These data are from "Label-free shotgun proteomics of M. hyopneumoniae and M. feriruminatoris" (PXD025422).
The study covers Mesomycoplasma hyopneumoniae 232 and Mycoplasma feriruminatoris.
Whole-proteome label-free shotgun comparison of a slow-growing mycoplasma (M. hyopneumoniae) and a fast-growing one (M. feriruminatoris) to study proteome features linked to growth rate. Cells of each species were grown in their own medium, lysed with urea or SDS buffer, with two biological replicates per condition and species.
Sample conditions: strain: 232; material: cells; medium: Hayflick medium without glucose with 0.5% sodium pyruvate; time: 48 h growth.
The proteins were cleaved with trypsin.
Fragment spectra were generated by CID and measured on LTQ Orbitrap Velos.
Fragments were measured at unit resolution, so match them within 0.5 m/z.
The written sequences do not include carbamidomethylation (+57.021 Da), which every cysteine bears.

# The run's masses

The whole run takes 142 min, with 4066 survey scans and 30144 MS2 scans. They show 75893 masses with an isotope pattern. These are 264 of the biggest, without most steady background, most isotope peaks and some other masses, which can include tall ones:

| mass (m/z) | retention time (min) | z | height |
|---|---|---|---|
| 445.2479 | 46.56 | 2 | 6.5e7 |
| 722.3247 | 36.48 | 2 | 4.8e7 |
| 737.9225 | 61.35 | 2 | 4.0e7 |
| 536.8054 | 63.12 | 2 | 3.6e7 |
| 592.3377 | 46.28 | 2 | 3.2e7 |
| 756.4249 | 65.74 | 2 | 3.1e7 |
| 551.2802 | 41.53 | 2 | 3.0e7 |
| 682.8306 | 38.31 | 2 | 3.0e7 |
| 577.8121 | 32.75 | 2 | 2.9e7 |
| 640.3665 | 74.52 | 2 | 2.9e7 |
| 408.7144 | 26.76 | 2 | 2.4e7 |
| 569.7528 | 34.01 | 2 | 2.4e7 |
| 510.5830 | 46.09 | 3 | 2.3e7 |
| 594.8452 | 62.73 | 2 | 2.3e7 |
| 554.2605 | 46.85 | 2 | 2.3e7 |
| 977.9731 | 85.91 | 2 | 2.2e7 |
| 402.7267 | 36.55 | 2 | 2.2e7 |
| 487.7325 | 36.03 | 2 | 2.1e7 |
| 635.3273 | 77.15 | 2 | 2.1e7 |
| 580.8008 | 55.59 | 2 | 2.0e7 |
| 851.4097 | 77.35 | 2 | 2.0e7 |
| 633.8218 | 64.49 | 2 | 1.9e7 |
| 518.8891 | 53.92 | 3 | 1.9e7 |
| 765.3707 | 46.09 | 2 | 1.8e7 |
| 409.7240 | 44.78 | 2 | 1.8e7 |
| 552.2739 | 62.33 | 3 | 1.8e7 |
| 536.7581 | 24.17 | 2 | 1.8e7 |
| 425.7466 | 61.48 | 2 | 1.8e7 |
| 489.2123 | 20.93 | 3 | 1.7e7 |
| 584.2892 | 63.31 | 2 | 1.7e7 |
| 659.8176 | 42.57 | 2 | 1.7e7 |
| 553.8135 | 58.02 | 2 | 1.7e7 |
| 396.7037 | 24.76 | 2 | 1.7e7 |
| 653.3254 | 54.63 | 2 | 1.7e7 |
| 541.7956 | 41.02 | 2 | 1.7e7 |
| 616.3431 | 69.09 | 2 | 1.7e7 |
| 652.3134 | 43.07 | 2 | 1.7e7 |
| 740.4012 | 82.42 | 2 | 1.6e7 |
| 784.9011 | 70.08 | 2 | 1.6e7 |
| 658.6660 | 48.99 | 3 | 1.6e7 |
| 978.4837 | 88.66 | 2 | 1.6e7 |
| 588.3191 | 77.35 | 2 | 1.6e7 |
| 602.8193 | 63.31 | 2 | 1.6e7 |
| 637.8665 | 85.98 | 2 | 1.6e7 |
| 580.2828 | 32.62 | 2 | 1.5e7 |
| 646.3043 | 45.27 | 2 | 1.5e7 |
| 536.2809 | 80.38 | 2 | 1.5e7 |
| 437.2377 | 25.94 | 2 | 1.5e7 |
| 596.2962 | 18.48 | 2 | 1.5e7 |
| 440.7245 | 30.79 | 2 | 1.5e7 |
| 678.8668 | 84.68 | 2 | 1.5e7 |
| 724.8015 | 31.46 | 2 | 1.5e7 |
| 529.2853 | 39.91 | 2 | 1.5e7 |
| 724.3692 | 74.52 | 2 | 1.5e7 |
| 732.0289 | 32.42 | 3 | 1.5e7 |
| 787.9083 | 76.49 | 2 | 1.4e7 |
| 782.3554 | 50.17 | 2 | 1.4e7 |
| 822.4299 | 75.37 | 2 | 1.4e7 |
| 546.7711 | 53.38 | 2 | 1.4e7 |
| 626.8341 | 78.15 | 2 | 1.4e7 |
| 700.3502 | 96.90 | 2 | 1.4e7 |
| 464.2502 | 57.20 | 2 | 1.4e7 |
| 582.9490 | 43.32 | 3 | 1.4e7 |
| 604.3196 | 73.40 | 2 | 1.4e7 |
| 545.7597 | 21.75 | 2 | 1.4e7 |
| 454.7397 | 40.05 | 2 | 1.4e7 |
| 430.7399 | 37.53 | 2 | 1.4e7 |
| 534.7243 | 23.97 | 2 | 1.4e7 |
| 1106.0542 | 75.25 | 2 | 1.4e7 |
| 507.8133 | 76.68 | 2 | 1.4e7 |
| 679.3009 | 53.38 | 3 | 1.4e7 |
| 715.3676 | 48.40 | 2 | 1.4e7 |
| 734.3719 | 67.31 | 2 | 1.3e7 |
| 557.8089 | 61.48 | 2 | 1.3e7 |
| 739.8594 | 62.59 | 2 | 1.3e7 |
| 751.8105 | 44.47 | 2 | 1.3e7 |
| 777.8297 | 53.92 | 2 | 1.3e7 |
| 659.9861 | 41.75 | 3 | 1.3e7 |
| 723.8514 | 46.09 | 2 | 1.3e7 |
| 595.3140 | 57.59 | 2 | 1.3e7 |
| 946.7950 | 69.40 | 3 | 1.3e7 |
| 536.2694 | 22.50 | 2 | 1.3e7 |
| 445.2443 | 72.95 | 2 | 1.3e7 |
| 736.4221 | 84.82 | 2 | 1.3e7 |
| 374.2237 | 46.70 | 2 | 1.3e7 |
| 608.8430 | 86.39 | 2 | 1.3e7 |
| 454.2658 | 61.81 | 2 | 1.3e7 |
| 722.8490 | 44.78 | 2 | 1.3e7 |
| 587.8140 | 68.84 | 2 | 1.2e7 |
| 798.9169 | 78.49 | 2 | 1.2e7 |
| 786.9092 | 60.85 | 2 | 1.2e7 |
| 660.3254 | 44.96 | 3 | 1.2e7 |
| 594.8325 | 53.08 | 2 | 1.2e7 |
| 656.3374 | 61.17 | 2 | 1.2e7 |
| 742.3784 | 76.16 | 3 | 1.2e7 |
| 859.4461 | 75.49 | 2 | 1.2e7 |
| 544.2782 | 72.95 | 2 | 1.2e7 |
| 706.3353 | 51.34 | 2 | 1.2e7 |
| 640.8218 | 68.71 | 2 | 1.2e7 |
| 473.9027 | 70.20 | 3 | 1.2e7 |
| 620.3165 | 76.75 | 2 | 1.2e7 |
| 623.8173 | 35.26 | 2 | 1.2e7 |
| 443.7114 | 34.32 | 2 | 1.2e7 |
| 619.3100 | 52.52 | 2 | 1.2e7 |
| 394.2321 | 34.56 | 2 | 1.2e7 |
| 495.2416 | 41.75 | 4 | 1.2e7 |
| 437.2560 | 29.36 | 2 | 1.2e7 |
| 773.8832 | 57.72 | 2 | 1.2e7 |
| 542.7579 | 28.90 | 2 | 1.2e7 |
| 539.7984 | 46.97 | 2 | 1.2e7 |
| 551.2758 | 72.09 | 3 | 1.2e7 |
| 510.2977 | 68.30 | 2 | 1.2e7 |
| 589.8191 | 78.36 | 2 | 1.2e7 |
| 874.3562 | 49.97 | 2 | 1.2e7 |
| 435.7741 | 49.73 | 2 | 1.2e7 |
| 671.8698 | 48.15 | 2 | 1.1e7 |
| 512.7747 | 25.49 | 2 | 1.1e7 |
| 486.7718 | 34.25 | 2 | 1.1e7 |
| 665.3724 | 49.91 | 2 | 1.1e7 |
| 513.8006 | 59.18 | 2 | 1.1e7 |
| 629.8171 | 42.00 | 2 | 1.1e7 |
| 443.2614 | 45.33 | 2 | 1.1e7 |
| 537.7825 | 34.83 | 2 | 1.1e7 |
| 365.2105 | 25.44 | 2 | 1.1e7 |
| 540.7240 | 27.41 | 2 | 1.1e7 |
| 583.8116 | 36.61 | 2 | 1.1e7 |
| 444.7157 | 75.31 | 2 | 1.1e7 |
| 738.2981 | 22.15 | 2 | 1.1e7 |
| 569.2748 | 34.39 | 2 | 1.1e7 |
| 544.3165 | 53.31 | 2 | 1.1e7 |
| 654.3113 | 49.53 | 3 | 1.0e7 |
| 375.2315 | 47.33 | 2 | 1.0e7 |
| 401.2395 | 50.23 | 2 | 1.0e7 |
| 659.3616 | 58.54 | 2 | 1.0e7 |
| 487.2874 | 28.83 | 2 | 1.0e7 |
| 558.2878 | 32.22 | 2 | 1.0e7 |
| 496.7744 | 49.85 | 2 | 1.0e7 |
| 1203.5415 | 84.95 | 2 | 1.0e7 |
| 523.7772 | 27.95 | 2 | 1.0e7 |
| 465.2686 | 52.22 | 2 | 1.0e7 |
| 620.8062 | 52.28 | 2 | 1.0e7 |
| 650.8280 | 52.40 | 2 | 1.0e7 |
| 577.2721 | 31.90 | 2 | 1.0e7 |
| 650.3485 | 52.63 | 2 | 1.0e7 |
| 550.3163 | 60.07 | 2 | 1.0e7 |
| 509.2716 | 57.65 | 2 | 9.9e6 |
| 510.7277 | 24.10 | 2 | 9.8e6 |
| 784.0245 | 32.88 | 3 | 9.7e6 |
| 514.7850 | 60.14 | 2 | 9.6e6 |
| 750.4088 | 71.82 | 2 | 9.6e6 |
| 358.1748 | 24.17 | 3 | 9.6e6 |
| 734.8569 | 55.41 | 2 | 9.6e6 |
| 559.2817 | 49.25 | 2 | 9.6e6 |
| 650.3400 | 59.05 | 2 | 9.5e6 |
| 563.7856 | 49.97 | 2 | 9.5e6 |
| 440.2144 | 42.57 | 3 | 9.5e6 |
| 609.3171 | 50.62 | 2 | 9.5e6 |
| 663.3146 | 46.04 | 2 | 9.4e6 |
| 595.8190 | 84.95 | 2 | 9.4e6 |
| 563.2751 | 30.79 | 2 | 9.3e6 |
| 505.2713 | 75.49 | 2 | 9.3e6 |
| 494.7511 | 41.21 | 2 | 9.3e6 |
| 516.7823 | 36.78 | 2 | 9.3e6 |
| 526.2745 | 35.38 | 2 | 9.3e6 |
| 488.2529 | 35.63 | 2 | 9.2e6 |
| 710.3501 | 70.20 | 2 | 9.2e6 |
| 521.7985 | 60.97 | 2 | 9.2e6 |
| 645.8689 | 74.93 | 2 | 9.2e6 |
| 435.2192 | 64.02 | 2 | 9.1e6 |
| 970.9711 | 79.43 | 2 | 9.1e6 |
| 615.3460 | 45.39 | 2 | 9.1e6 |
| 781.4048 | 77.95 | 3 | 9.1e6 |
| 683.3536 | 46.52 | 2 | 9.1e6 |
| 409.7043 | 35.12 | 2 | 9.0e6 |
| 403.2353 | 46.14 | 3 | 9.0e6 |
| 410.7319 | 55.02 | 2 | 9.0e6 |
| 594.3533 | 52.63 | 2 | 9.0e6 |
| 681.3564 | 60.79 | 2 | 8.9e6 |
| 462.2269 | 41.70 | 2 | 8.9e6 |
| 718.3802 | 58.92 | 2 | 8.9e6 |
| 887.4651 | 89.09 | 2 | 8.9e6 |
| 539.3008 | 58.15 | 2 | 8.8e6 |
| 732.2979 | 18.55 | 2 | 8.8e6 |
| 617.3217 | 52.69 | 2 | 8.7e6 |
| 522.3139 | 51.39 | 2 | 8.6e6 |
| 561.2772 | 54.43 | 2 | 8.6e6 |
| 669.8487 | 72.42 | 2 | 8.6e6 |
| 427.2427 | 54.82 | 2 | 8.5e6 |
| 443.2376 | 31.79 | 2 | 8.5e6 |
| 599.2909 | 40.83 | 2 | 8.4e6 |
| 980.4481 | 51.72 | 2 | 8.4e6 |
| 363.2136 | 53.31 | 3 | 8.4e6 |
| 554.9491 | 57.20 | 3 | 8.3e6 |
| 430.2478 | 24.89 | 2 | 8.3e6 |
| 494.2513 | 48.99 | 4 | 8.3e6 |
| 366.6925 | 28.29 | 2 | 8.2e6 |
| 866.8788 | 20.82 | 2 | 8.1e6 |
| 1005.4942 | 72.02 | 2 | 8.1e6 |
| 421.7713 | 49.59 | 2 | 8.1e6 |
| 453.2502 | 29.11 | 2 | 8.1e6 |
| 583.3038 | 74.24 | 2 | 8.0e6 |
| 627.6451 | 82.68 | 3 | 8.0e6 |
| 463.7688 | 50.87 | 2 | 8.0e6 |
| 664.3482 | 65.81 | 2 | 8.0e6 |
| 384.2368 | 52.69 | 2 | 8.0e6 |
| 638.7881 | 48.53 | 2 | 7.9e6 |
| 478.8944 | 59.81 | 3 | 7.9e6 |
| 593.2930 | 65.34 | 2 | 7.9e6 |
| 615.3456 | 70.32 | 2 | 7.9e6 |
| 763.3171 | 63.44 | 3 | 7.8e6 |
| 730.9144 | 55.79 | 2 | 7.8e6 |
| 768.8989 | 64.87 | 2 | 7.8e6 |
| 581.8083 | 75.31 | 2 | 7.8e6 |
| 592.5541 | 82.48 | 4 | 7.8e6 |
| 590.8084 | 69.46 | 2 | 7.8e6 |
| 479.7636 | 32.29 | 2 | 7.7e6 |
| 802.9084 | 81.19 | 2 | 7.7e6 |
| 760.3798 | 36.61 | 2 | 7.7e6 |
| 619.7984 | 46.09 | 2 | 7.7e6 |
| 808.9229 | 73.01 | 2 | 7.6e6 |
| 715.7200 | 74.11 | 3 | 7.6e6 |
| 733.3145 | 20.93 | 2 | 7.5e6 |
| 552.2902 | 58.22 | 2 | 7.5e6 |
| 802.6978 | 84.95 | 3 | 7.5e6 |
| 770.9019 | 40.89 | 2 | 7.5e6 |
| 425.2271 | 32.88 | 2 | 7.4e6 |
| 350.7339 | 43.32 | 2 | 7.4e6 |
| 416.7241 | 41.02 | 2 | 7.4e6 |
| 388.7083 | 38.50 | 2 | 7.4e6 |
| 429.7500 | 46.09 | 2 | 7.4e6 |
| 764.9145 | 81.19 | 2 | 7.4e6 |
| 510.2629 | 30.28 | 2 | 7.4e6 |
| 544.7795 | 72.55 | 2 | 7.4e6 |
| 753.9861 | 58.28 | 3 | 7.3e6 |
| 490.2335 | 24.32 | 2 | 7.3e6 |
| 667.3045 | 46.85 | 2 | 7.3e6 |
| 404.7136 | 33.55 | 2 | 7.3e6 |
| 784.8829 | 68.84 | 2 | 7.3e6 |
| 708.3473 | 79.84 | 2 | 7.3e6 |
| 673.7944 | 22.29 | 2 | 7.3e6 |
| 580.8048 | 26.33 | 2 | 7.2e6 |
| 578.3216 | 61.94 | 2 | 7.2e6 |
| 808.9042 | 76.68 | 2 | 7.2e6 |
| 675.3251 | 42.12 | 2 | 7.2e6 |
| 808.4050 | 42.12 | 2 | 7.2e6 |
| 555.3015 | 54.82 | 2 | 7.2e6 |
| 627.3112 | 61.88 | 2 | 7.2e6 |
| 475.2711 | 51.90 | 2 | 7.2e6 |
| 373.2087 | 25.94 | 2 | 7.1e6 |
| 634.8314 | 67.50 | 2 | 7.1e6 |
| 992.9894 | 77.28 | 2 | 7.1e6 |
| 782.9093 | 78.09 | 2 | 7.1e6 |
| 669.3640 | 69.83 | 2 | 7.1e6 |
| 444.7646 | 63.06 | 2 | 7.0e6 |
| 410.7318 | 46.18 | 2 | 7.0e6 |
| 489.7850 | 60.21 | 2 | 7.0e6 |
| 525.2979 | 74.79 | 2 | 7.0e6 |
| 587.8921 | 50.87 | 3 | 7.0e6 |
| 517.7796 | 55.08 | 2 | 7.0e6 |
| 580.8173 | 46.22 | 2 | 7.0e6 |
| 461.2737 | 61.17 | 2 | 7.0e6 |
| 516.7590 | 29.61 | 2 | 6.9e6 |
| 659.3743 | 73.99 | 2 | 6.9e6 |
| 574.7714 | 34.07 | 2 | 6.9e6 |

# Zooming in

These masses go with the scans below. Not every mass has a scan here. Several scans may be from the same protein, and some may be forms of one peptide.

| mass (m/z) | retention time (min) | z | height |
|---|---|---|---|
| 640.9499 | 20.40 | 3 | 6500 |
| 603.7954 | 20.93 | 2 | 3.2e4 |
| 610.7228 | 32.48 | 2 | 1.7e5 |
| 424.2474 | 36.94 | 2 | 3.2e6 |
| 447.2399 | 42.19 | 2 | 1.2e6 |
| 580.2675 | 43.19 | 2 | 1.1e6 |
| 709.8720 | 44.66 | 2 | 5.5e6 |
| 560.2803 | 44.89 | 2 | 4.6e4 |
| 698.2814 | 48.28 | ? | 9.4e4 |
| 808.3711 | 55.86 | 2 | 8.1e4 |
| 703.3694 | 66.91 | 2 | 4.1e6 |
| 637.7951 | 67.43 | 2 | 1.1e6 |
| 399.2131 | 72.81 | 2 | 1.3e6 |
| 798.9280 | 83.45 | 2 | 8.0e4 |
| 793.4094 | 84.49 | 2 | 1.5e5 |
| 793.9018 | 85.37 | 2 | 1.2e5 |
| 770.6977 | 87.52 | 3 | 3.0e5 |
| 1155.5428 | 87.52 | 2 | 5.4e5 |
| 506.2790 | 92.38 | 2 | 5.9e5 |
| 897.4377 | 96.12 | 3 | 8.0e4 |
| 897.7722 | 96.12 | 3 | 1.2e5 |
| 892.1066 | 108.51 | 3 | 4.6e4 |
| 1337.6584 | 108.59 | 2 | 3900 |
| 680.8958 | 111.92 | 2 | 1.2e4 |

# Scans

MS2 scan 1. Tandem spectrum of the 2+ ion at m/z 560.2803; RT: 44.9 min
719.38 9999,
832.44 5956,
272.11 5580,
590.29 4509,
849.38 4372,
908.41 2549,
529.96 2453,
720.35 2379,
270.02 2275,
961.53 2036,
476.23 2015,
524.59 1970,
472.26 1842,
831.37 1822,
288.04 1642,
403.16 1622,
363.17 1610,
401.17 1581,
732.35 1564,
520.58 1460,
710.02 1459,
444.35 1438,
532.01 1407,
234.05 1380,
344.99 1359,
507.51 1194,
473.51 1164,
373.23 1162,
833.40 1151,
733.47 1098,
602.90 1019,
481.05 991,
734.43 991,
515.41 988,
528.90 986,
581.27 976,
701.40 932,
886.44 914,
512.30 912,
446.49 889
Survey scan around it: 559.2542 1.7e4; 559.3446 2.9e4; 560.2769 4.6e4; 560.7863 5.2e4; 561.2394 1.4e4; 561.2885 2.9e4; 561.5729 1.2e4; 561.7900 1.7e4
Fragment ions: 234.05 = y(2)+ | 363.17 = y(3)+ | 476.23 = y(4)+ | 590.29 = y(5)+ | 719.38 = y(6)+ | 832.44 = y(7)+ | 961.53 = y(8)+ | 288.04 = b(3)+ | 401.17 = b(4)+ | 886.44 = b(8)+ | 270.02 = b(3)-H2O+ | 512.30 = b(5)-H2O+ | 373.23 = a(4)+ | 720.35 = y(6)+ 13C | 833.40 = y(7)+ 13C
Suggested sequence: ASEIENLESK
Estimated confidence: 0.99

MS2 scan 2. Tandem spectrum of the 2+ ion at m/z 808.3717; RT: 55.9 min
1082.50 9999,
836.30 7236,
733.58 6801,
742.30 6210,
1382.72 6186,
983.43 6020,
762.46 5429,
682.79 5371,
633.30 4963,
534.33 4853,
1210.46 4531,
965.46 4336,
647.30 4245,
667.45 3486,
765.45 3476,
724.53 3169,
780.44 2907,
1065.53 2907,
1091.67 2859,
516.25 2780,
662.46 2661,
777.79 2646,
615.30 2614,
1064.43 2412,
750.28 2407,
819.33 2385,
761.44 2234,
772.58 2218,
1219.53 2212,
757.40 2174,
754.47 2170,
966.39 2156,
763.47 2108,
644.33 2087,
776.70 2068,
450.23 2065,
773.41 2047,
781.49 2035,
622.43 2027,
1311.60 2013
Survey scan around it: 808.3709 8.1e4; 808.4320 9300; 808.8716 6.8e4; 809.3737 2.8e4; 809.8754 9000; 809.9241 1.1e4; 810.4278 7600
Fragment ions: 534.33 = y(5)+ | 633.30 = y(6)+ | 780.44 = y(7)+ | 965.46 = y(9)+ | 450.23 = b(4)+ | 765.45 = b(8)+ | 836.30 = b(9)+ | 983.43 = b(10)+ | 1082.50 = b(11)+ | 1210.46 = b(12)+ | 1311.60 = b(13)+ | 1382.72 = b(14)+ | 516.25 = y(5)-H2O+ | 615.30 = y(6)-H2O+ | 1219.53 = y(13)-H2O+ | 819.33 = b(9)-NH3+ | 1064.43 = b(11)-H2O+ | 1065.53 = b(11)-NH3+
Suggested sequence: TYNAGGSNAFVQTATN
Estimated confidence: 0.99

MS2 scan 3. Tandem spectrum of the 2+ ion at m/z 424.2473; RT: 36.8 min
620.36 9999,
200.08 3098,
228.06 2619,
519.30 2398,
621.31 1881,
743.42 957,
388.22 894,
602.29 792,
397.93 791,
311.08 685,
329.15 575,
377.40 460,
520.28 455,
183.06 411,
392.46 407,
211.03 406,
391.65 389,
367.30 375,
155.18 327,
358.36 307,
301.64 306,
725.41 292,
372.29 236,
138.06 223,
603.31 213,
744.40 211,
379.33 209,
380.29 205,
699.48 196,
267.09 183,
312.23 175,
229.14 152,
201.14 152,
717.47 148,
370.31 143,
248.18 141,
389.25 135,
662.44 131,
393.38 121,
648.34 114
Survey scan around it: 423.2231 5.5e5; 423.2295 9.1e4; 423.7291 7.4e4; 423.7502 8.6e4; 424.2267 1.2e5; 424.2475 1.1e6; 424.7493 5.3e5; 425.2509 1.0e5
Fragment ions: 248.18 = y(2)+ | 519.30 = y(5)+ | 620.36 = y(6)+ | 367.30 = y(7)++ | 228.06 = b(2)+ | 329.15 = b(3)+ | 388.22 = y(4)-H2O+ | 602.29 = y(6)-H2O+ | 211.03 = b(2)-NH3+ | 311.08 = b(3)-H2O+ | 200.08 = a(2)+ | 520.28 = y(5)+ 13C | 621.31 = y(6)+ 13C
Suggested sequence: NLTLGTTK
Estimated confidence: 0.75

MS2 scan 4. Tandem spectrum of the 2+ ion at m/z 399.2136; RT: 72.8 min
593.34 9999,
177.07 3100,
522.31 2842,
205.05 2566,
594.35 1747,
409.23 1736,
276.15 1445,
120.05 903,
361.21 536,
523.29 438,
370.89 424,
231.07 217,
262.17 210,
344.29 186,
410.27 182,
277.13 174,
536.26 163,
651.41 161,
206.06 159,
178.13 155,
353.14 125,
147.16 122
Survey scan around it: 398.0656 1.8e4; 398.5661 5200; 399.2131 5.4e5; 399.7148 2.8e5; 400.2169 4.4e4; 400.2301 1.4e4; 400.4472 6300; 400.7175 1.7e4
Fragment ions: 147.16 = y(1)+ | 262.17 = y(2)+ | 409.23 = y(3)+ | 522.31 = y(4)+ | 593.34 = y(5)+ | 370.89 = y(6)++ | 205.05 = b(2)+ | 276.15 = b(3)+ | 536.26 = b(5)+ | 177.07 = a(2)+ | 361.21 = a(4)+ | 120.05 = imm F | 410.27 = y(3)+ 13C | 523.29 = y(4)+ 13C | 594.35 = y(5)+ 13C
Suggested sequence: GFALFDK
Estimated confidence: 0.99

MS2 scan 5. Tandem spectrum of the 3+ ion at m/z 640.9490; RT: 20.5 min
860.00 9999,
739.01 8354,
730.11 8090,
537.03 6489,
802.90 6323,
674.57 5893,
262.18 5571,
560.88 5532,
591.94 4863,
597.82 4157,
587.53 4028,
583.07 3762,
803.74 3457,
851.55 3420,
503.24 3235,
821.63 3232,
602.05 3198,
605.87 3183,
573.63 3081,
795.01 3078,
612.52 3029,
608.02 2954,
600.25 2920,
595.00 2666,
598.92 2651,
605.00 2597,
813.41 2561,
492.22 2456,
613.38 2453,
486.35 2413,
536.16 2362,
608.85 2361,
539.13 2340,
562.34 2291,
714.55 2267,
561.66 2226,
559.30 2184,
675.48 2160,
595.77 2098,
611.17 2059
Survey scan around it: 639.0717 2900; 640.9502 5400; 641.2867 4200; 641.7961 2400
Fragment ions: 262.18 = y(2)+ | 492.22 = y(4)+ | 503.24 = y(8)++ | 560.88 = y(9)++ | 674.57 = y(11)++ | 739.01 = y(12)++ | 802.90 = y(13)++ | 860.00 = y(14)++
Suggested sequence: SNNQENIDKEQQDDSR selected as M+1
Estimated confidence: 0.98

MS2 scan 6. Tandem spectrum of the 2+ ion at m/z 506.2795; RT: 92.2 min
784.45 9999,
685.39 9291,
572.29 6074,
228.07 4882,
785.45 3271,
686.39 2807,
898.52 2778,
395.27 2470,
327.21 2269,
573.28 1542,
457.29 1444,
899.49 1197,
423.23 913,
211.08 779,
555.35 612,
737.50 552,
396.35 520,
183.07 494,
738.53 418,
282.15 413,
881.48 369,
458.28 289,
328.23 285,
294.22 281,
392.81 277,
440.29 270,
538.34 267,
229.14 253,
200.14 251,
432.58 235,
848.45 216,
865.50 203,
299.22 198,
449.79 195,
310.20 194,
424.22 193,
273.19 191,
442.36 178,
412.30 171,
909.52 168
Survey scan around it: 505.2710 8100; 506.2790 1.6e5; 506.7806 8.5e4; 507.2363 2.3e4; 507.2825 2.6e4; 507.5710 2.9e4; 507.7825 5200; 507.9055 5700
Fragment ions: 294.22 = y(2)+ | 457.29 = y(3)+ | 572.29 = y(4)+ | 685.39 = y(5)+ | 784.45 = y(6)+ | 392.81 = y(6)++ | 898.52 = y(7)+ | 228.07 = b(2)+ | 327.21 = b(3)+ | 555.35 = b(5)+ | 865.50 = b(7)+ | 881.48 = y(7)-NH3+ | 211.08 = b(2)-NH3+ | 310.20 = b(3)-NH3+ | 423.23 = b(4)-NH3+ | 538.34 = b(5)-NH3+ | 848.45 = b(7)-NH3+ | 200.14 = a(2)+ | 299.22 = a(3)+ | 424.22 = b(4)-NH3+ 13C | 458.28 = y(3)+ 13C | 573.28 = y(4)+ 13C | 686.39 = y(5)+ 13C | 785.45 = y(6)+ 13C | 899.49 = y(7)+ 13C
Suggested sequence: INVLDYFK
Estimated confidence: 0.99

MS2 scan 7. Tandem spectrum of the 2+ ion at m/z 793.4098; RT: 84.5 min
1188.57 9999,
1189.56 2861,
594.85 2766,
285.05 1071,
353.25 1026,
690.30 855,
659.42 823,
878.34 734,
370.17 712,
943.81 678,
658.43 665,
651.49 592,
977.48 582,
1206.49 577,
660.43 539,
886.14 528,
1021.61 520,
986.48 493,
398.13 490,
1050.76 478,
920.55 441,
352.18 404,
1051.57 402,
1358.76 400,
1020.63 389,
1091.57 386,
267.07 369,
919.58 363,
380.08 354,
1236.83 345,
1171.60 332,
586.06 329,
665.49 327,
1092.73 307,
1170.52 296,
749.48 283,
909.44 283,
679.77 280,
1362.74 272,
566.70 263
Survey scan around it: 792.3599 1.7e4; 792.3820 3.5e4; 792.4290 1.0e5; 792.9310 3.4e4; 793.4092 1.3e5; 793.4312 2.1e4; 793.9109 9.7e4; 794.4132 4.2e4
Fragment ions: 690.30 = y(6)+ | 977.48 = y(8)+ | 1091.57 = y(9)+ | 1188.57 = y(10)+ | 594.85 = y(10)++ | 651.49 = y(11)++ | 1358.76 = y(12)+ | 679.77 = y(12)++ | 285.05 = b(3)+ | 398.13 = b(4)+ | 1170.52 = y(10)-H2O+ | 1171.60 = y(10)-NH3+ | 267.07 = b(3)-H2O+ | 380.08 = b(4)-H2O+ | 878.34 = b(8)-H2O+ | 370.17 = a(4)+ | 1092.73 = y(9)+ 13C | 1189.56 = y(10)+ 13C
Suggested sequence: LNGLPNWTWQTAGK
Estimated confidence: 0.90

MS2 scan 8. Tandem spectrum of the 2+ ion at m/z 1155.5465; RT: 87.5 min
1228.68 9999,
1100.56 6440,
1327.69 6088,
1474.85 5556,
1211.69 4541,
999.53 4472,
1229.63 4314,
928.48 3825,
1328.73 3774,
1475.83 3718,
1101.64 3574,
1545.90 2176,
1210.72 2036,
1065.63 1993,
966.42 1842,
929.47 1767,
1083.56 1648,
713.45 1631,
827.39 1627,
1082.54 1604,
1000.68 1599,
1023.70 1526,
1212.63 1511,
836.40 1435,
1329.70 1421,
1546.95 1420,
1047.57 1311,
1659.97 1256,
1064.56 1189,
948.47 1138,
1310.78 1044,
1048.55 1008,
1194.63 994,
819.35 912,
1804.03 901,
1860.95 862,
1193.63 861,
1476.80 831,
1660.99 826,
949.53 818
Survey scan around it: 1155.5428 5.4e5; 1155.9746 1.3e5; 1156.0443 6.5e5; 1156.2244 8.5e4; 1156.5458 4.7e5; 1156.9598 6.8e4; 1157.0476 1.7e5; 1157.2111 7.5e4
Relative to scan 2, the neutral mass is about 694.35 Da heavier. Shared peaks include scan 2's b(9)+ and b(11)+. Shifted by that mass: that scan's y(5)+ to 1228.68 (y(11)+ here), y(6)+ to 1327.69 (y(12)+ here), y(7)+ to 1474.85 (y(13)+ here), y(9)+ to 1659.97 (y(15)+ here).
Fragment ions: 713.45 = y(6)+ | 827.39 = y(7)+ | 928.48 = y(8)+ | 999.53 = y(9)+ | 1100.56 = y(10)+ | 1228.68 = y(11)+ | 1327.69 = y(12)+ | 1474.85 = y(13)+ | 1545.90 = y(14)+ | 1659.97 = y(15)+ | 1804.03 = y(17)+ | 1860.95 = y(18)+ | 1023.70 = y(20)++ | 836.40 = b(9)+ | 1082.54 = b(11)+ | 1083.56 = y(10)-NH3+ | 1310.78 = y(12)-NH3+ | 819.35 = b(9)-NH3+ | 966.42 = b(10)-NH3+ | 1064.56 = b(11)-H2O+ | 1193.63 = b(12)-NH3+ | 1210.72 = b(12)+ or y(11)-H2O+ | 929.47 = y(8)+ 13C | 1000.68 = y(9)+ 13C | 1101.64 = y(10)+ 13C | 1229.63 = y(11)+ 13C | 1328.73 = y(12)+ 13C | 1475.83 = y(13)+ 13C | 1546.95 = y(14)+ 13C | 1660.99 = y(15)+ 13C
Suggested sequence: TYNAGGSNAFVQTATNSFNFAK
Estimated confidence: 0.99

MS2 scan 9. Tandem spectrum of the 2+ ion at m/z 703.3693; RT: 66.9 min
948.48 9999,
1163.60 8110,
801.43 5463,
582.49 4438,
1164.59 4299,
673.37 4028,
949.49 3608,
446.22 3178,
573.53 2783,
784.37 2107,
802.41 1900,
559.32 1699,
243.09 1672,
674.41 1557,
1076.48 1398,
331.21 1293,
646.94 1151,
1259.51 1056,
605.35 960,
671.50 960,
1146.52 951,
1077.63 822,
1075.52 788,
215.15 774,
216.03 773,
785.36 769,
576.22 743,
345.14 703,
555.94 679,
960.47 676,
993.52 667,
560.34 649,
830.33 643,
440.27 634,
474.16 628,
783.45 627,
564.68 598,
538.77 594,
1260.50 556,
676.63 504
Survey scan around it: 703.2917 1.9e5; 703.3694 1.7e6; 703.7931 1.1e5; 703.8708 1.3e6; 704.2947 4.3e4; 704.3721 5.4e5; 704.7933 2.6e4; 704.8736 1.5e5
Fragment ions: 331.21 = y(3)+ | 446.22 = y(4)+ | 559.32 = y(5)+ | 673.37 = y(6)+ | 801.43 = y(7)+ | 948.48 = y(8)+ | 1076.48 = y(9)+ | 538.77 = y(9)++ | 1163.60 = y(10)+ | 582.49 = y(10)++ | 646.94 = y(11)++ | 243.09 = b(2)+ | 605.35 = b(5)+ | 960.47 = b(8)+ | 1075.52 = b(9)+ | 1259.51 = b(11)+ | 783.45 = y(7)-H2O+ | 784.37 = y(7)-NH3+ | 1146.52 = y(10)-NH3+ | 573.53 = y(10)-H2O++ | 440.27 = b(4)-H2O+ | 830.33 = b(7)-NH3+ | 215.15 = a(2)+ | 560.34 = y(5)+ 13C | 674.41 = y(6)+ 13C | 785.36 = y(7)-NH3+ 13C | 802.41 = y(7)+ 13C | 949.49 = y(8)+ 13C | 1077.63 = y(9)+ 13C | 1164.59 = y(10)+ 13C | 1260.50 = b(11)+ 13C
Suggested sequence: IESQFQNLDLAK
Estimated confidence: 0.99

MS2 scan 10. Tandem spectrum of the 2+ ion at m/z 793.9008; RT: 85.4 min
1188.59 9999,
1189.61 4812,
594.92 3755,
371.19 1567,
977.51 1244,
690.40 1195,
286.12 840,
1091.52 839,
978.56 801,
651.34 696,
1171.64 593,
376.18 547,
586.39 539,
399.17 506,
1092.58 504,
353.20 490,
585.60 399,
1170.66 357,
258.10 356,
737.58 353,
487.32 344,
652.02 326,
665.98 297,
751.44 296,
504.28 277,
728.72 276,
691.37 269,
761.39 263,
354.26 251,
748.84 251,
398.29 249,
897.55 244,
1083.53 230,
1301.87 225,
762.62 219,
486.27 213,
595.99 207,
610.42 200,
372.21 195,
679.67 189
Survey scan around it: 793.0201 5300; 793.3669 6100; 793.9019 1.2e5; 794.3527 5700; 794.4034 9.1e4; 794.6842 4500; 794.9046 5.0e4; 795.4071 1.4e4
Compared with scan 7, the neutral mass is about 0.98 Da heavier. Shared peaks include scan 7's y(6)+, y(8)+, y(9)+, y(10)+, y(10)++ and y(11)++.
Fragment ions: 376.18 = y(4)+ | 504.28 = y(5)+ | 690.40 = y(6)+ | 977.51 = y(8)+ | 1091.52 = y(9)+ | 1188.59 = y(10)+ | 594.92 = y(10)++ | 651.34 = y(11)++ | 737.58 = y(13)++ | 286.12 = b(3)+ | 399.17 = b(4)+ | 610.42 = b(6)+ | 897.55 = b(8)+ | 1083.53 = b(9)+ | 486.27 = y(5)-H2O+ | 487.32 = y(5)-NH3+ | 1170.66 = y(10)-H2O+ | 1171.64 = y(10)-NH3+ | 371.19 = a(4)+ | 691.37 = y(6)+ 13C | 978.56 = y(8)+ 13C | 1092.58 = y(9)+ 13C | 1189.61 = y(10)+ 13C
Suggested sequence: LN(deam)GLPNWTWQTAGK
Estimated confidence: 0.98

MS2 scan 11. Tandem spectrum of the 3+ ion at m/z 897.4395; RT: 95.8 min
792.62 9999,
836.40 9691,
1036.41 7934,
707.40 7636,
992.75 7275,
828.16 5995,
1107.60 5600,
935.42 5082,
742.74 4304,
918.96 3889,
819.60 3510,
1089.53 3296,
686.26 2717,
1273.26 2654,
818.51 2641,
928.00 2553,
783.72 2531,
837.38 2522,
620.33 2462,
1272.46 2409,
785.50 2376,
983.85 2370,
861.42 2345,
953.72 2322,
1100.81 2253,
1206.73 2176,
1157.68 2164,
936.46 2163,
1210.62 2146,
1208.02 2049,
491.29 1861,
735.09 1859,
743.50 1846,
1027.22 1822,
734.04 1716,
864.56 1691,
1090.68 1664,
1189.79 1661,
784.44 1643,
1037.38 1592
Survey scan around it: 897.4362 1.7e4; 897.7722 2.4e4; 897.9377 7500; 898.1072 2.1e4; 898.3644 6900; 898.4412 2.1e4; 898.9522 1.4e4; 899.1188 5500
Fragment ions: 491.29 = y(4)+ | 620.33 = y(5)+ | 707.40 = y(6)+ | 836.40 = y(7)+ | 935.42 = y(8)+ | 1107.60 = y(10)+ | 1206.73 = y(11)+ | 953.72 = y(18)++ | 785.50 = b(7)+ | 686.26 = b(13)++ | 742.74 = b(14)++ | 792.62 = b(15)++ | 828.16 = b(16)++ | 928.00 = b(18)++ | 992.75 = b(19)++ | 1100.81 = b(21)++ | 1157.68 = b(22)++ | 1208.02 = b(23)++ | 1089.53 = y(10)-H2O+ | 734.04 = b(14)-H2O++ | 918.96 = b(18)-H2O++ | 1027.22 = b(20)-H2O++ | 783.72 = y(14)++ or b(15)-H2O++ | 1036.41 = y(9)+ or b(20)++ | 1272.46 = b(12)+ or b(24)++ | 837.38 = y(7)+ 13C | 1090.68 = y(10)-H2O+ 13C
Suggested sequence: SHDFLNAPAATM(ox)VLVATVESENTEK
Estimated confidence: 0.98

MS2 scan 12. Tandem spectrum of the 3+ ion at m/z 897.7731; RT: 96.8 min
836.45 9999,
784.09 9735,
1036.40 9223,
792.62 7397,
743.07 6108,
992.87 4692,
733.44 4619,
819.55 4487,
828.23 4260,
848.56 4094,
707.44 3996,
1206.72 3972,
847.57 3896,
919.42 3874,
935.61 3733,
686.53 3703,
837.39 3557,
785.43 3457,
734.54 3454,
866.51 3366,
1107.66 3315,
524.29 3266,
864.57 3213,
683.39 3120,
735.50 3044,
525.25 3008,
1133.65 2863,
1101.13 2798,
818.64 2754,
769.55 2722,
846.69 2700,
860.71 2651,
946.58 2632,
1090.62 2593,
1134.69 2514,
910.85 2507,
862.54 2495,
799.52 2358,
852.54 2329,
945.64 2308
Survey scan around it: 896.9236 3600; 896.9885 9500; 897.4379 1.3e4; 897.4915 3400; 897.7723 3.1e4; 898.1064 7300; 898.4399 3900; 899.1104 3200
Fragment ions: 707.44 = y(6)+ | 836.45 = y(7)+ | 935.61 = y(8)+ | 1107.66 = y(10)+ | 1206.72 = y(11)+ | 785.43 = b(7)+ | 686.53 = b(13)++ | 743.07 = b(14)++ | 792.62 = b(15)++ | 828.23 = b(16)++ | 992.87 = b(19)++ | 1090.62 = y(10)-NH3+ | 860.71 = y(16)-H2O++ | 1036.40 = b(20)++ or y(9)+ | 837.39 = y(7)+ 13C
Suggested sequence: SHDFLNAPAATM(ox)VLVATVESENTEK selected as M+1
Estimated confidence: 0.75
Runners-up: SHDFLNAP(ox)AATMVLVATVESENTEK selected as M+1 0.15
Positional isomers that this scan does not fully resolve.

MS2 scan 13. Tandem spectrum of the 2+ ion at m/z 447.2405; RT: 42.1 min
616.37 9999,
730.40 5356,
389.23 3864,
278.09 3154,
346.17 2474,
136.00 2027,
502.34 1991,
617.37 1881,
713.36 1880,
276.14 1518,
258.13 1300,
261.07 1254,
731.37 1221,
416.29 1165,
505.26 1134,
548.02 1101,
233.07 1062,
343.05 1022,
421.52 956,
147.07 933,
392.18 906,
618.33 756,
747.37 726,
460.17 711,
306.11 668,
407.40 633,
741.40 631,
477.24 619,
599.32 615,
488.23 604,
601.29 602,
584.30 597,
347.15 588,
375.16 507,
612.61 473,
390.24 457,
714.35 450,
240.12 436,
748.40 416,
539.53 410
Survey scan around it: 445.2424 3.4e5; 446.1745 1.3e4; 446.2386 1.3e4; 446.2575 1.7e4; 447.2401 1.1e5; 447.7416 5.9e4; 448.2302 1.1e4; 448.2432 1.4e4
Fragment ions: 147.07 = y(1)+ | 276.14 = y(2)+ | 389.23 = y(3)+ | 502.34 = y(4)+ | 616.37 = y(5)+ | 730.40 = y(6)+ | 278.09 = b(2)+ | 392.18 = b(3)+ | 505.26 = b(4)+ | 618.33 = b(5)+ | 747.37 = b(6)+ | 258.13 = y(2)-H2O+ | 599.32 = y(5)-NH3+ | 713.36 = y(6)-NH3+ | 261.07 = b(2)-NH3+ | 375.16 = b(3)-NH3+ | 488.23 = b(4)-NH3+ | 601.29 = b(5)-NH3+ | 477.24 = a(4)+ | 390.24 = y(3)+ 13C | 617.37 = y(5)+ 13C | 714.35 = y(6)-NH3+ 13C | 731.37 = y(6)+ 13C | 748.40 = b(6)+ 13C
Suggested sequence: YNNILEK
Estimated confidence: 0.99

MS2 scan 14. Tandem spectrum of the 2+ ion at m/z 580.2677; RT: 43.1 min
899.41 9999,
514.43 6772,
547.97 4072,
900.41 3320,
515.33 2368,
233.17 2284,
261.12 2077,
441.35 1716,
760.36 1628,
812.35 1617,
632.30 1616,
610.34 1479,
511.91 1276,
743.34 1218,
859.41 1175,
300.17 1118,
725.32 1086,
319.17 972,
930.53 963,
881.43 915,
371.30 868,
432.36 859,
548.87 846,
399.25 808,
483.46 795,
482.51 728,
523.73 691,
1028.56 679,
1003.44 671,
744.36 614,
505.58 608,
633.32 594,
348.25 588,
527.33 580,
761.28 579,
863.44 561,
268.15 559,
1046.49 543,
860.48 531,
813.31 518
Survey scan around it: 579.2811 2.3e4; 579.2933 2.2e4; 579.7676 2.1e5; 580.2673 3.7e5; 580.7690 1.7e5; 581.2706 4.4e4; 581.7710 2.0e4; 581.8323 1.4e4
Fragment ions: 319.17 = y(3)+ | 610.34 = y(5)+ | 725.32 = y(6)+ | 812.35 = y(7)+ | 899.41 = y(8)+ | 1046.49 = y(9)+ | 523.73 = y(9)++ | 261.12 = b(2)+ | 348.25 = b(3)+ | 881.43 = y(8)-H2O+ | 441.35 = y(8)-H2O++ | 1028.56 = y(9)-H2O+ | 233.17 = a(2)+ | 813.31 = y(7)+ 13C | 900.41 = y(8)+ 13C
Suggested sequence: LFSSDYQN(deam)GK
Estimated confidence: 0.95

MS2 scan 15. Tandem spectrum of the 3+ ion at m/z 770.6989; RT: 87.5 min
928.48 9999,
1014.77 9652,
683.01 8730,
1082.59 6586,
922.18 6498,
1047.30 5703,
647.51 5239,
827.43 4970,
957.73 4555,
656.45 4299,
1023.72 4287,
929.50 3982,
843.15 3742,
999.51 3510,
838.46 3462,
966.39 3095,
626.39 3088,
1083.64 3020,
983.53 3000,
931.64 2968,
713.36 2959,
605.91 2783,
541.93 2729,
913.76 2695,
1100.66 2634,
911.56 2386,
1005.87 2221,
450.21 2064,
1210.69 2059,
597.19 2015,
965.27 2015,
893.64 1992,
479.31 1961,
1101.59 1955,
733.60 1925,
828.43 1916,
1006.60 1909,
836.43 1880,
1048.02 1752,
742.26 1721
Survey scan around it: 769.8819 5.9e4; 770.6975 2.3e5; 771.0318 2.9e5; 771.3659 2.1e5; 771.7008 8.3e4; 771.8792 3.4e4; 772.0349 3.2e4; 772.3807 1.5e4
The same neutral mass as scan 8, at another charge and at about the same time. Shared peaks include that scan's b(9)+, y(6)+, y(7)+, y(8)+, y(9)+, y(10)+ and y(20)++.
Fragment ions: 479.31 = y(4)+ | 626.39 = y(5)+ | 713.36 = y(6)+ | 827.43 = y(7)+ | 928.48 = y(8)+ | 999.51 = y(9)+ | 1100.66 = y(10)+ | 1023.72 = y(20)++ | 450.21 = b(4)+ | 836.43 = b(9)+ | 983.53 = b(10)+ | 541.93 = b(11)++ | 656.45 = b(13)++ | 742.26 = b(15)++ | 843.15 = b(17)++ | 1047.30 = b(20)++ | 893.64 = y(17)-H2O++ | 647.51 = b(13)-H2O++ | 683.01 = b(14)-H2O++ | 733.60 = b(15)-H2O++ | 605.91 = b(12)++ or y(11)-H2O++ | 966.39 = y(19)++ or b(10)-NH3+ | 1082.59 = b(21)++ or b(11)+ | 1210.69 = b(12)+ or y(11)-H2O+ | 828.43 = y(7)+ 13C | 929.50 = y(8)+ 13C | 1101.59 = y(10)+ 13C
Suggested sequence: TYNAGGSNAFVQTATNSFNFAK
Estimated confidence: 0.99

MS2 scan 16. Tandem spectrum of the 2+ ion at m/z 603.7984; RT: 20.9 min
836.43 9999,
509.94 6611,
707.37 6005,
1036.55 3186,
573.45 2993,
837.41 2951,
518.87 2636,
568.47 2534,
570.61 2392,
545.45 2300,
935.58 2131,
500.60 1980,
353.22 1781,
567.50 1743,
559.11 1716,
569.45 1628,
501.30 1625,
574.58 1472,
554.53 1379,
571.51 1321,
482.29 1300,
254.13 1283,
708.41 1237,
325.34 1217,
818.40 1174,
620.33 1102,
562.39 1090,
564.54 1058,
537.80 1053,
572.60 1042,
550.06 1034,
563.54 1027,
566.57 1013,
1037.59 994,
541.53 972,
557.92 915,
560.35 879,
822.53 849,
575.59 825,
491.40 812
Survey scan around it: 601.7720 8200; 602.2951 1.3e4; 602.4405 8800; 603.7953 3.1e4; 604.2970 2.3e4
Against scan 11, the neutral mass is about 1483.71 Da lighter. Shared peaks include scan 11's y(4)+, y(5)+, y(6)+, y(7)+ and y(8)+.
Fragment ions: 491.40 = y(4)+ | 620.33 = y(5)+ | 707.37 = y(6)+ | 836.43 = y(7)+ | 935.58 = y(8)+ | 1036.55 = y(9)+ | 518.87 = y(9)++ | 554.53 = y(10)++ | 818.40 = y(7)-H2O+ | 509.94 = y(9)-H2O++ | 254.13 = b(3)-H2O+ | 353.22 = b(4)-H2O+ | 482.29 = b(5)-H2O+ | 708.41 = y(6)+ 13C | 837.41 = y(7)+ 13C | 1037.59 = y(9)+ 13C
Suggested sequence: VATVESENTEK
Estimated confidence: 0.99

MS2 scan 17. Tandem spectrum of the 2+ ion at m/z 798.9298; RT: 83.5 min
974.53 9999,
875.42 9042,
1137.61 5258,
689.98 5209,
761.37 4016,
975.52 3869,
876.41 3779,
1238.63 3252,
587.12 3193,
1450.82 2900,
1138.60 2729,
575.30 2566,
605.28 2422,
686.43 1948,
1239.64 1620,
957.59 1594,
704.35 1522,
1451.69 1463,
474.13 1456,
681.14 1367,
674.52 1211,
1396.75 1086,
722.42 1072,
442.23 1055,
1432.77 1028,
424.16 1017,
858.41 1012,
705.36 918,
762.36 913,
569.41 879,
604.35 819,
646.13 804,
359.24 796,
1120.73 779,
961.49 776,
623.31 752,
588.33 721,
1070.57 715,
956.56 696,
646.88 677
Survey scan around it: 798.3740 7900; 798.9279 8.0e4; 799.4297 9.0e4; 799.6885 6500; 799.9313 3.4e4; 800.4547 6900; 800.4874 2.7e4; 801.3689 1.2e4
Fragment ions: 474.13 = y(4)+ | 575.30 = y(5)+ | 674.52 = y(6)+ | 761.37 = y(7)+ | 875.42 = y(8)+ | 974.53 = y(9)+ | 1137.61 = y(10)+ | 569.41 = y(10)++ | 1238.63 = y(11)+ | 1396.75 = y(13)+ | 623.31 = b(6)+ | 722.42 = b(7)+ | 1450.82 = b(14)+ | 858.41 = y(8)-NH3+ | 956.56 = y(9)-H2O+ | 957.59 = y(9)-NH3+ | 1120.73 = y(10)-NH3+ | 689.98 = y(13)-H2O++ | 442.23 = b(5)-H2O+ | 605.28 = b(6)-H2O+ | 704.35 = b(7)-H2O+ | 1432.77 = b(14)-H2O+ | 705.36 = b(7)-H2O+ 13C | 762.36 = y(7)+ 13C | 876.41 = y(8)+ 13C | 975.52 = y(9)+ 13C | 1138.60 = y(10)+ 13C | 1239.64 = y(11)+ 13C | 1451.69 = b(14)+ 13C
Suggested sequence: SLSATYVNSVTDLVK
Estimated confidence: 0.99

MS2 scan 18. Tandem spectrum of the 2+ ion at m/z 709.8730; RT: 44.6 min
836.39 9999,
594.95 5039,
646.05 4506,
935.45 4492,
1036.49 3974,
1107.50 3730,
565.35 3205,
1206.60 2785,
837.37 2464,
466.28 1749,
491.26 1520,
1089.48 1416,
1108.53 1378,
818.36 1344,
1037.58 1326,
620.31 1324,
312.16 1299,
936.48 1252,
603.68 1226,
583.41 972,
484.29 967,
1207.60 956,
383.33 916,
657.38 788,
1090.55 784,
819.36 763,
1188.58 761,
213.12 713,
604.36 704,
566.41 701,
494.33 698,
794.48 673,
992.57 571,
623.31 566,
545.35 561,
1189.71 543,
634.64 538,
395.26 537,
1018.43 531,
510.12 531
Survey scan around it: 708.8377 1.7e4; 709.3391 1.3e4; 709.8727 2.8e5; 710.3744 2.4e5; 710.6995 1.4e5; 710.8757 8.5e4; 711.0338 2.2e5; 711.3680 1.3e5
Compared with scan 16, this peptide measures about 212.15 Da heavier. The peaks in common include scan 16's y(4)+, y(5)+, y(7)+, y(8)+ and y(9)+.
Fragment ions: 491.26 = y(4)+ | 620.31 = y(5)+ | 836.39 = y(7)+ | 935.45 = y(8)+ | 1036.49 = y(9)+ | 1107.50 = y(10)+ | 1206.60 = y(11)+ | 603.68 = y(11)++ | 213.12 = b(2)+ | 312.16 = b(3)+ | 383.33 = b(4)+ | 484.29 = b(5)+ | 583.41 = b(6)+ | 818.36 = y(7)-H2O+ | 1018.43 = y(9)-H2O+ | 1089.48 = y(10)-H2O+ | 545.35 = y(10)-H2O++ | 1188.58 = y(11)-H2O+ | 594.95 = y(11)-H2O++ | 466.28 = b(5)-H2O+ | 565.35 = b(6)-H2O+ | 837.37 = y(7)+ 13C | 936.48 = y(8)+ 13C | 1037.58 = y(9)+ 13C | 1108.53 = y(10)+ 13C | 1189.71 = y(11)-H2O+ 13C | 1207.60 = y(11)+ 13C
Suggested sequence: VLVATVESENTEK
Estimated confidence: 0.99

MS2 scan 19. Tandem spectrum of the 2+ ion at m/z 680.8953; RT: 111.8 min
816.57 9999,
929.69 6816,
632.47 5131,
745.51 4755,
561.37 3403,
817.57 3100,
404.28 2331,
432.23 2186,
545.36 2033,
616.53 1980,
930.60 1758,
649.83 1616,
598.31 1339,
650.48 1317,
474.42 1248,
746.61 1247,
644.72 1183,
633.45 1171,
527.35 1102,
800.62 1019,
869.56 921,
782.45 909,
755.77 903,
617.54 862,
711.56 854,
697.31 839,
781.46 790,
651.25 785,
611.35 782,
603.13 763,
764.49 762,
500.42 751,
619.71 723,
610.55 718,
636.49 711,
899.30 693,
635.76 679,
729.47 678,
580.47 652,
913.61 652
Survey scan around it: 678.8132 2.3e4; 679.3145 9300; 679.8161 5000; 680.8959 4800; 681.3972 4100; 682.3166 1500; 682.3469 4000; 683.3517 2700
Fragment ions: 474.42 = y(4)+ | 561.37 = y(5)+ | 632.47 = y(6)+ | 745.51 = y(7)+ | 816.57 = y(8)+ | 929.69 = y(9)+ | 432.23 = b(4)+ | 545.36 = b(5)+ | 616.53 = b(6)+ | 729.47 = b(7)+ | 800.62 = b(8)+ | 527.35 = b(5)-H2O+ | 598.31 = b(6)-H2O+ | 782.45 = b(8)-H2O+ | 869.56 = b(9)-H2O+ | 404.28 = a(4)+ | 617.54 = b(6)+ 13C | 633.45 = y(6)+ 13C | 746.61 = y(7)+ 13C | 817.57 = y(8)+ 13C | 930.60 = y(9)+ 13C
Suggested sequence: TSGWIALASTILK
Estimated confidence: 0.99

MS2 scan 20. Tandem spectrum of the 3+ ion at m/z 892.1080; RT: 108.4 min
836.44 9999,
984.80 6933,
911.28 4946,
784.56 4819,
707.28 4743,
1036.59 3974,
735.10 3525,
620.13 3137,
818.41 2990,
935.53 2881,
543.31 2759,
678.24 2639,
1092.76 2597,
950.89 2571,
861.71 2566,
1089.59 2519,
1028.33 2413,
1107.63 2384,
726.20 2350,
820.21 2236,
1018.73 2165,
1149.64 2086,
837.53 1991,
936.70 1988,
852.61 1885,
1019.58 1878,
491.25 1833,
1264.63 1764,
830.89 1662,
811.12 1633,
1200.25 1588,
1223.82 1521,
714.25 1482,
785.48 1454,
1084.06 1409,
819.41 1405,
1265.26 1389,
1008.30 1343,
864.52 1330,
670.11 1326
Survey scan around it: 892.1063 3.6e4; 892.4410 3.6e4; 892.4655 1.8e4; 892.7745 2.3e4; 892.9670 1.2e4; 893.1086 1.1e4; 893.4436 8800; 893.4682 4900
Compared with scan 11, the neutral mass is about 15.99 Da lighter. Shared peaks include that scan's y(4)+, y(6)+, y(7)+, y(8)+ and y(10)+. Shifted by that mass, divided by the ion's charge: scan 11's b(14)++ to 735.10, b(15)++ to 784.56, b(16)++ to 820.21, b(19)++ to 984.80, b(21)++ to 1092.76.
Fragment ions: 491.25 = y(4)+ | 707.28 = y(6)+ | 836.44 = y(7)+ | 935.53 = y(8)+ | 1036.59 = y(9)+ | 1107.63 = y(10)+ | 714.25 = b(6)+ | 735.10 = b(14)++ | 784.56 = b(15)++ | 820.21 = b(16)++ | 984.80 = b(19)++ | 1028.33 = b(20)++ | 1092.76 = b(21)++ | 1149.64 = b(22)++ | 1200.25 = b(23)++ | 1264.63 = b(24)++ | 818.41 = y(7)-H2O+ | 1089.59 = y(10)-H2O+ | 852.61 = y(16)-H2O++ | 864.52 = b(8)-H2O+ | 811.12 = b(16)-H2O++ | 911.28 = b(18)-H2O++ | 861.71 = y(16)++ or b(17)-H2O++ | 837.53 = y(7)+ 13C | 936.70 = y(8)+ 13C
Suggested sequence: SHDFLNAPAATMVLVATVESENTEK
Estimated confidence: 0.99

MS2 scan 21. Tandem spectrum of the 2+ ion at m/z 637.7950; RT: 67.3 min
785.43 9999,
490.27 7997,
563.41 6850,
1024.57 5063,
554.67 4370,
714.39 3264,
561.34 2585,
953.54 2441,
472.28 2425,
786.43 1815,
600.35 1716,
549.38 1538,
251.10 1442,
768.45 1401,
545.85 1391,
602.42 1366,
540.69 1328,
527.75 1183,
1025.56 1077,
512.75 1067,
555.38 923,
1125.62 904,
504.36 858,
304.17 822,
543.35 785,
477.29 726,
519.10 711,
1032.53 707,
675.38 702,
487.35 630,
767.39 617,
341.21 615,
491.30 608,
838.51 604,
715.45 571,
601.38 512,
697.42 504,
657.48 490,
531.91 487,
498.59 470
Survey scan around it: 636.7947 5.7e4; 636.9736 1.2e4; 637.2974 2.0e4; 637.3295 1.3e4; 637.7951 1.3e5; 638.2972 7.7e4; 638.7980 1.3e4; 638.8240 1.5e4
Fragment ions: 251.10 = y(2)+ | 490.27 = y(5)+ | 561.34 = y(6)+ | 675.38 = y(7)+ | 487.35 = b(4)+ | 600.35 = b(5)+ | 714.39 = b(6)+ | 785.43 = b(7)+ | 953.54 = b(9)+ | 477.29 = b(9)++ | 1024.57 = b(10)+ | 512.75 = b(10)++ | 1125.62 = b(11)+ | 563.41 = b(11)++ | 304.17 = y(3)-H2O+ | 472.28 = y(5)-H2O+ | 543.35 = y(6)-H2O+ | 657.48 = y(7)-H2O+ | 1032.53 = y(10)-H2O+ | 697.42 = b(6)-NH3+ | 767.39 = b(7)-H2O+ | 768.45 = b(7)-NH3+ | 491.30 = y(5)+ 13C | 601.38 = b(5)+ 13C | 715.45 = b(6)+ 13C | 786.43 = b(7)+ 13C | 1025.56 = b(10)+ 13C
Suggested sequence: SHDFLNAPAATM
Estimated confidence: 0.99

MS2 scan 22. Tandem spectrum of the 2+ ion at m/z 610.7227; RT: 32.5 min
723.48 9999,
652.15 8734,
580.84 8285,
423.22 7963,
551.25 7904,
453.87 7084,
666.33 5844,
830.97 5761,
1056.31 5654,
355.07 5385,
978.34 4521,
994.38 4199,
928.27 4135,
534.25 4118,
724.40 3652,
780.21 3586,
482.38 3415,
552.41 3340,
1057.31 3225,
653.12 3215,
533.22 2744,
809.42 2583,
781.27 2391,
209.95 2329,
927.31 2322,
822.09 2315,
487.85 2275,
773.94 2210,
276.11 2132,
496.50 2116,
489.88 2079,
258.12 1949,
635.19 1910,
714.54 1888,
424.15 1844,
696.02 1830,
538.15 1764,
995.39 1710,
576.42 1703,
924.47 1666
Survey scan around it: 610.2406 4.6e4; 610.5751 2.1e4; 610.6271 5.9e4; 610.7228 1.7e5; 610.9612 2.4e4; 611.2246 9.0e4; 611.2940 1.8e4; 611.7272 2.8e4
Fragment ions: no ion series assigned
Suggested sequence: unassigned

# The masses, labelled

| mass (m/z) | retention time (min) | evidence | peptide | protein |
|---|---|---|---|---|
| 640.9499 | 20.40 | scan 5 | SNNQENIDKEQQDDSR selected as M+1 | mhp384 |
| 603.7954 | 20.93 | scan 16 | VATVESENTEK | mhp384 |
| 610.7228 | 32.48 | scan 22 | unknown | - |
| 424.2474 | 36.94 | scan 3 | NLTLGTTK (uncertain) | mhp384, if the peptide is right |
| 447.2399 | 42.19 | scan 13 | YNNILEK | mhp384 |
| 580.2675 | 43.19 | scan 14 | LFSSDYQN(deam)GK | mhp384 |
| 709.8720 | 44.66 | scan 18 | VLVATVESENTEK | mhp384 |
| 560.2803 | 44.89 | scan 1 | ASEIENLESK | mhp368 |
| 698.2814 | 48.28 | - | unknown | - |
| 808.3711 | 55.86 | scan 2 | TYNAGGSNAFVQTATN | mhp368 |
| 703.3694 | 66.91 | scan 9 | IESQFQNLDLAK | mhp384 |
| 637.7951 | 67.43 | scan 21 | SHDFLNAPAATM | mhp384 |
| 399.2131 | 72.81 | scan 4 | GFALFDK | mhp384 |
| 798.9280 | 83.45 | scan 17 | SLSATYVNSVTDLVK | mhp368 |
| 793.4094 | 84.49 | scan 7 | LNGLPNWTWQTAGK | mhp368 |
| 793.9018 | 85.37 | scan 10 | LN(deam)GLPNWTWQTAGK | mhp368 |
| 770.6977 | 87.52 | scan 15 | TYNAGGSNAFVQTATNSFNFAK | mhp368 |
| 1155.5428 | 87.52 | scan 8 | TYNAGGSNAFVQTATNSFNFAK | mhp368 |
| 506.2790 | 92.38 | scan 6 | INVLDYFK | mhp368 |
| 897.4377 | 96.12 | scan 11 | SHDFLNAPAATM(ox)VLVATVESENTEK | mhp384 |
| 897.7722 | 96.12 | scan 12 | SHDFLNAPAATM(ox)VLVATVESENTEK selected as M+1 (site uncertain) | mhp384 |
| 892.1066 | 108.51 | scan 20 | SHDFLNAPAATMVLVATVESENTEK | mhp384 |
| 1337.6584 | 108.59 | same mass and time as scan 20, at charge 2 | SHDFLNAPAATMVLVATVESENTEK | mhp384 |
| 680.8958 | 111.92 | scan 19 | TSGWIALASTILK | mhp368 |

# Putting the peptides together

- Scans 1, 2, 6, 7, 8, 10, 15, 17 and 19: 7 peptides of Membrane lipoprotein (mhp368, Q600T6, Mesomycoplasma hyopneumoniae). These scans cover residues 74-87, 156-168, 185-206, 302-316 and 496-513 of its 518 residues.
- Scans 4, 5, 9, 11, 12, 13, 14, 16, 18, 20 and 21: 9 peptides of Lppt protein (mhp384, Q600S0, Mesomycoplasma hyopneumoniae). These scans cover residues 838-862, 868-877, 887-898, 907-922, 931-937 and 944-950 of its 957 residues. Scan 3 may belong here too.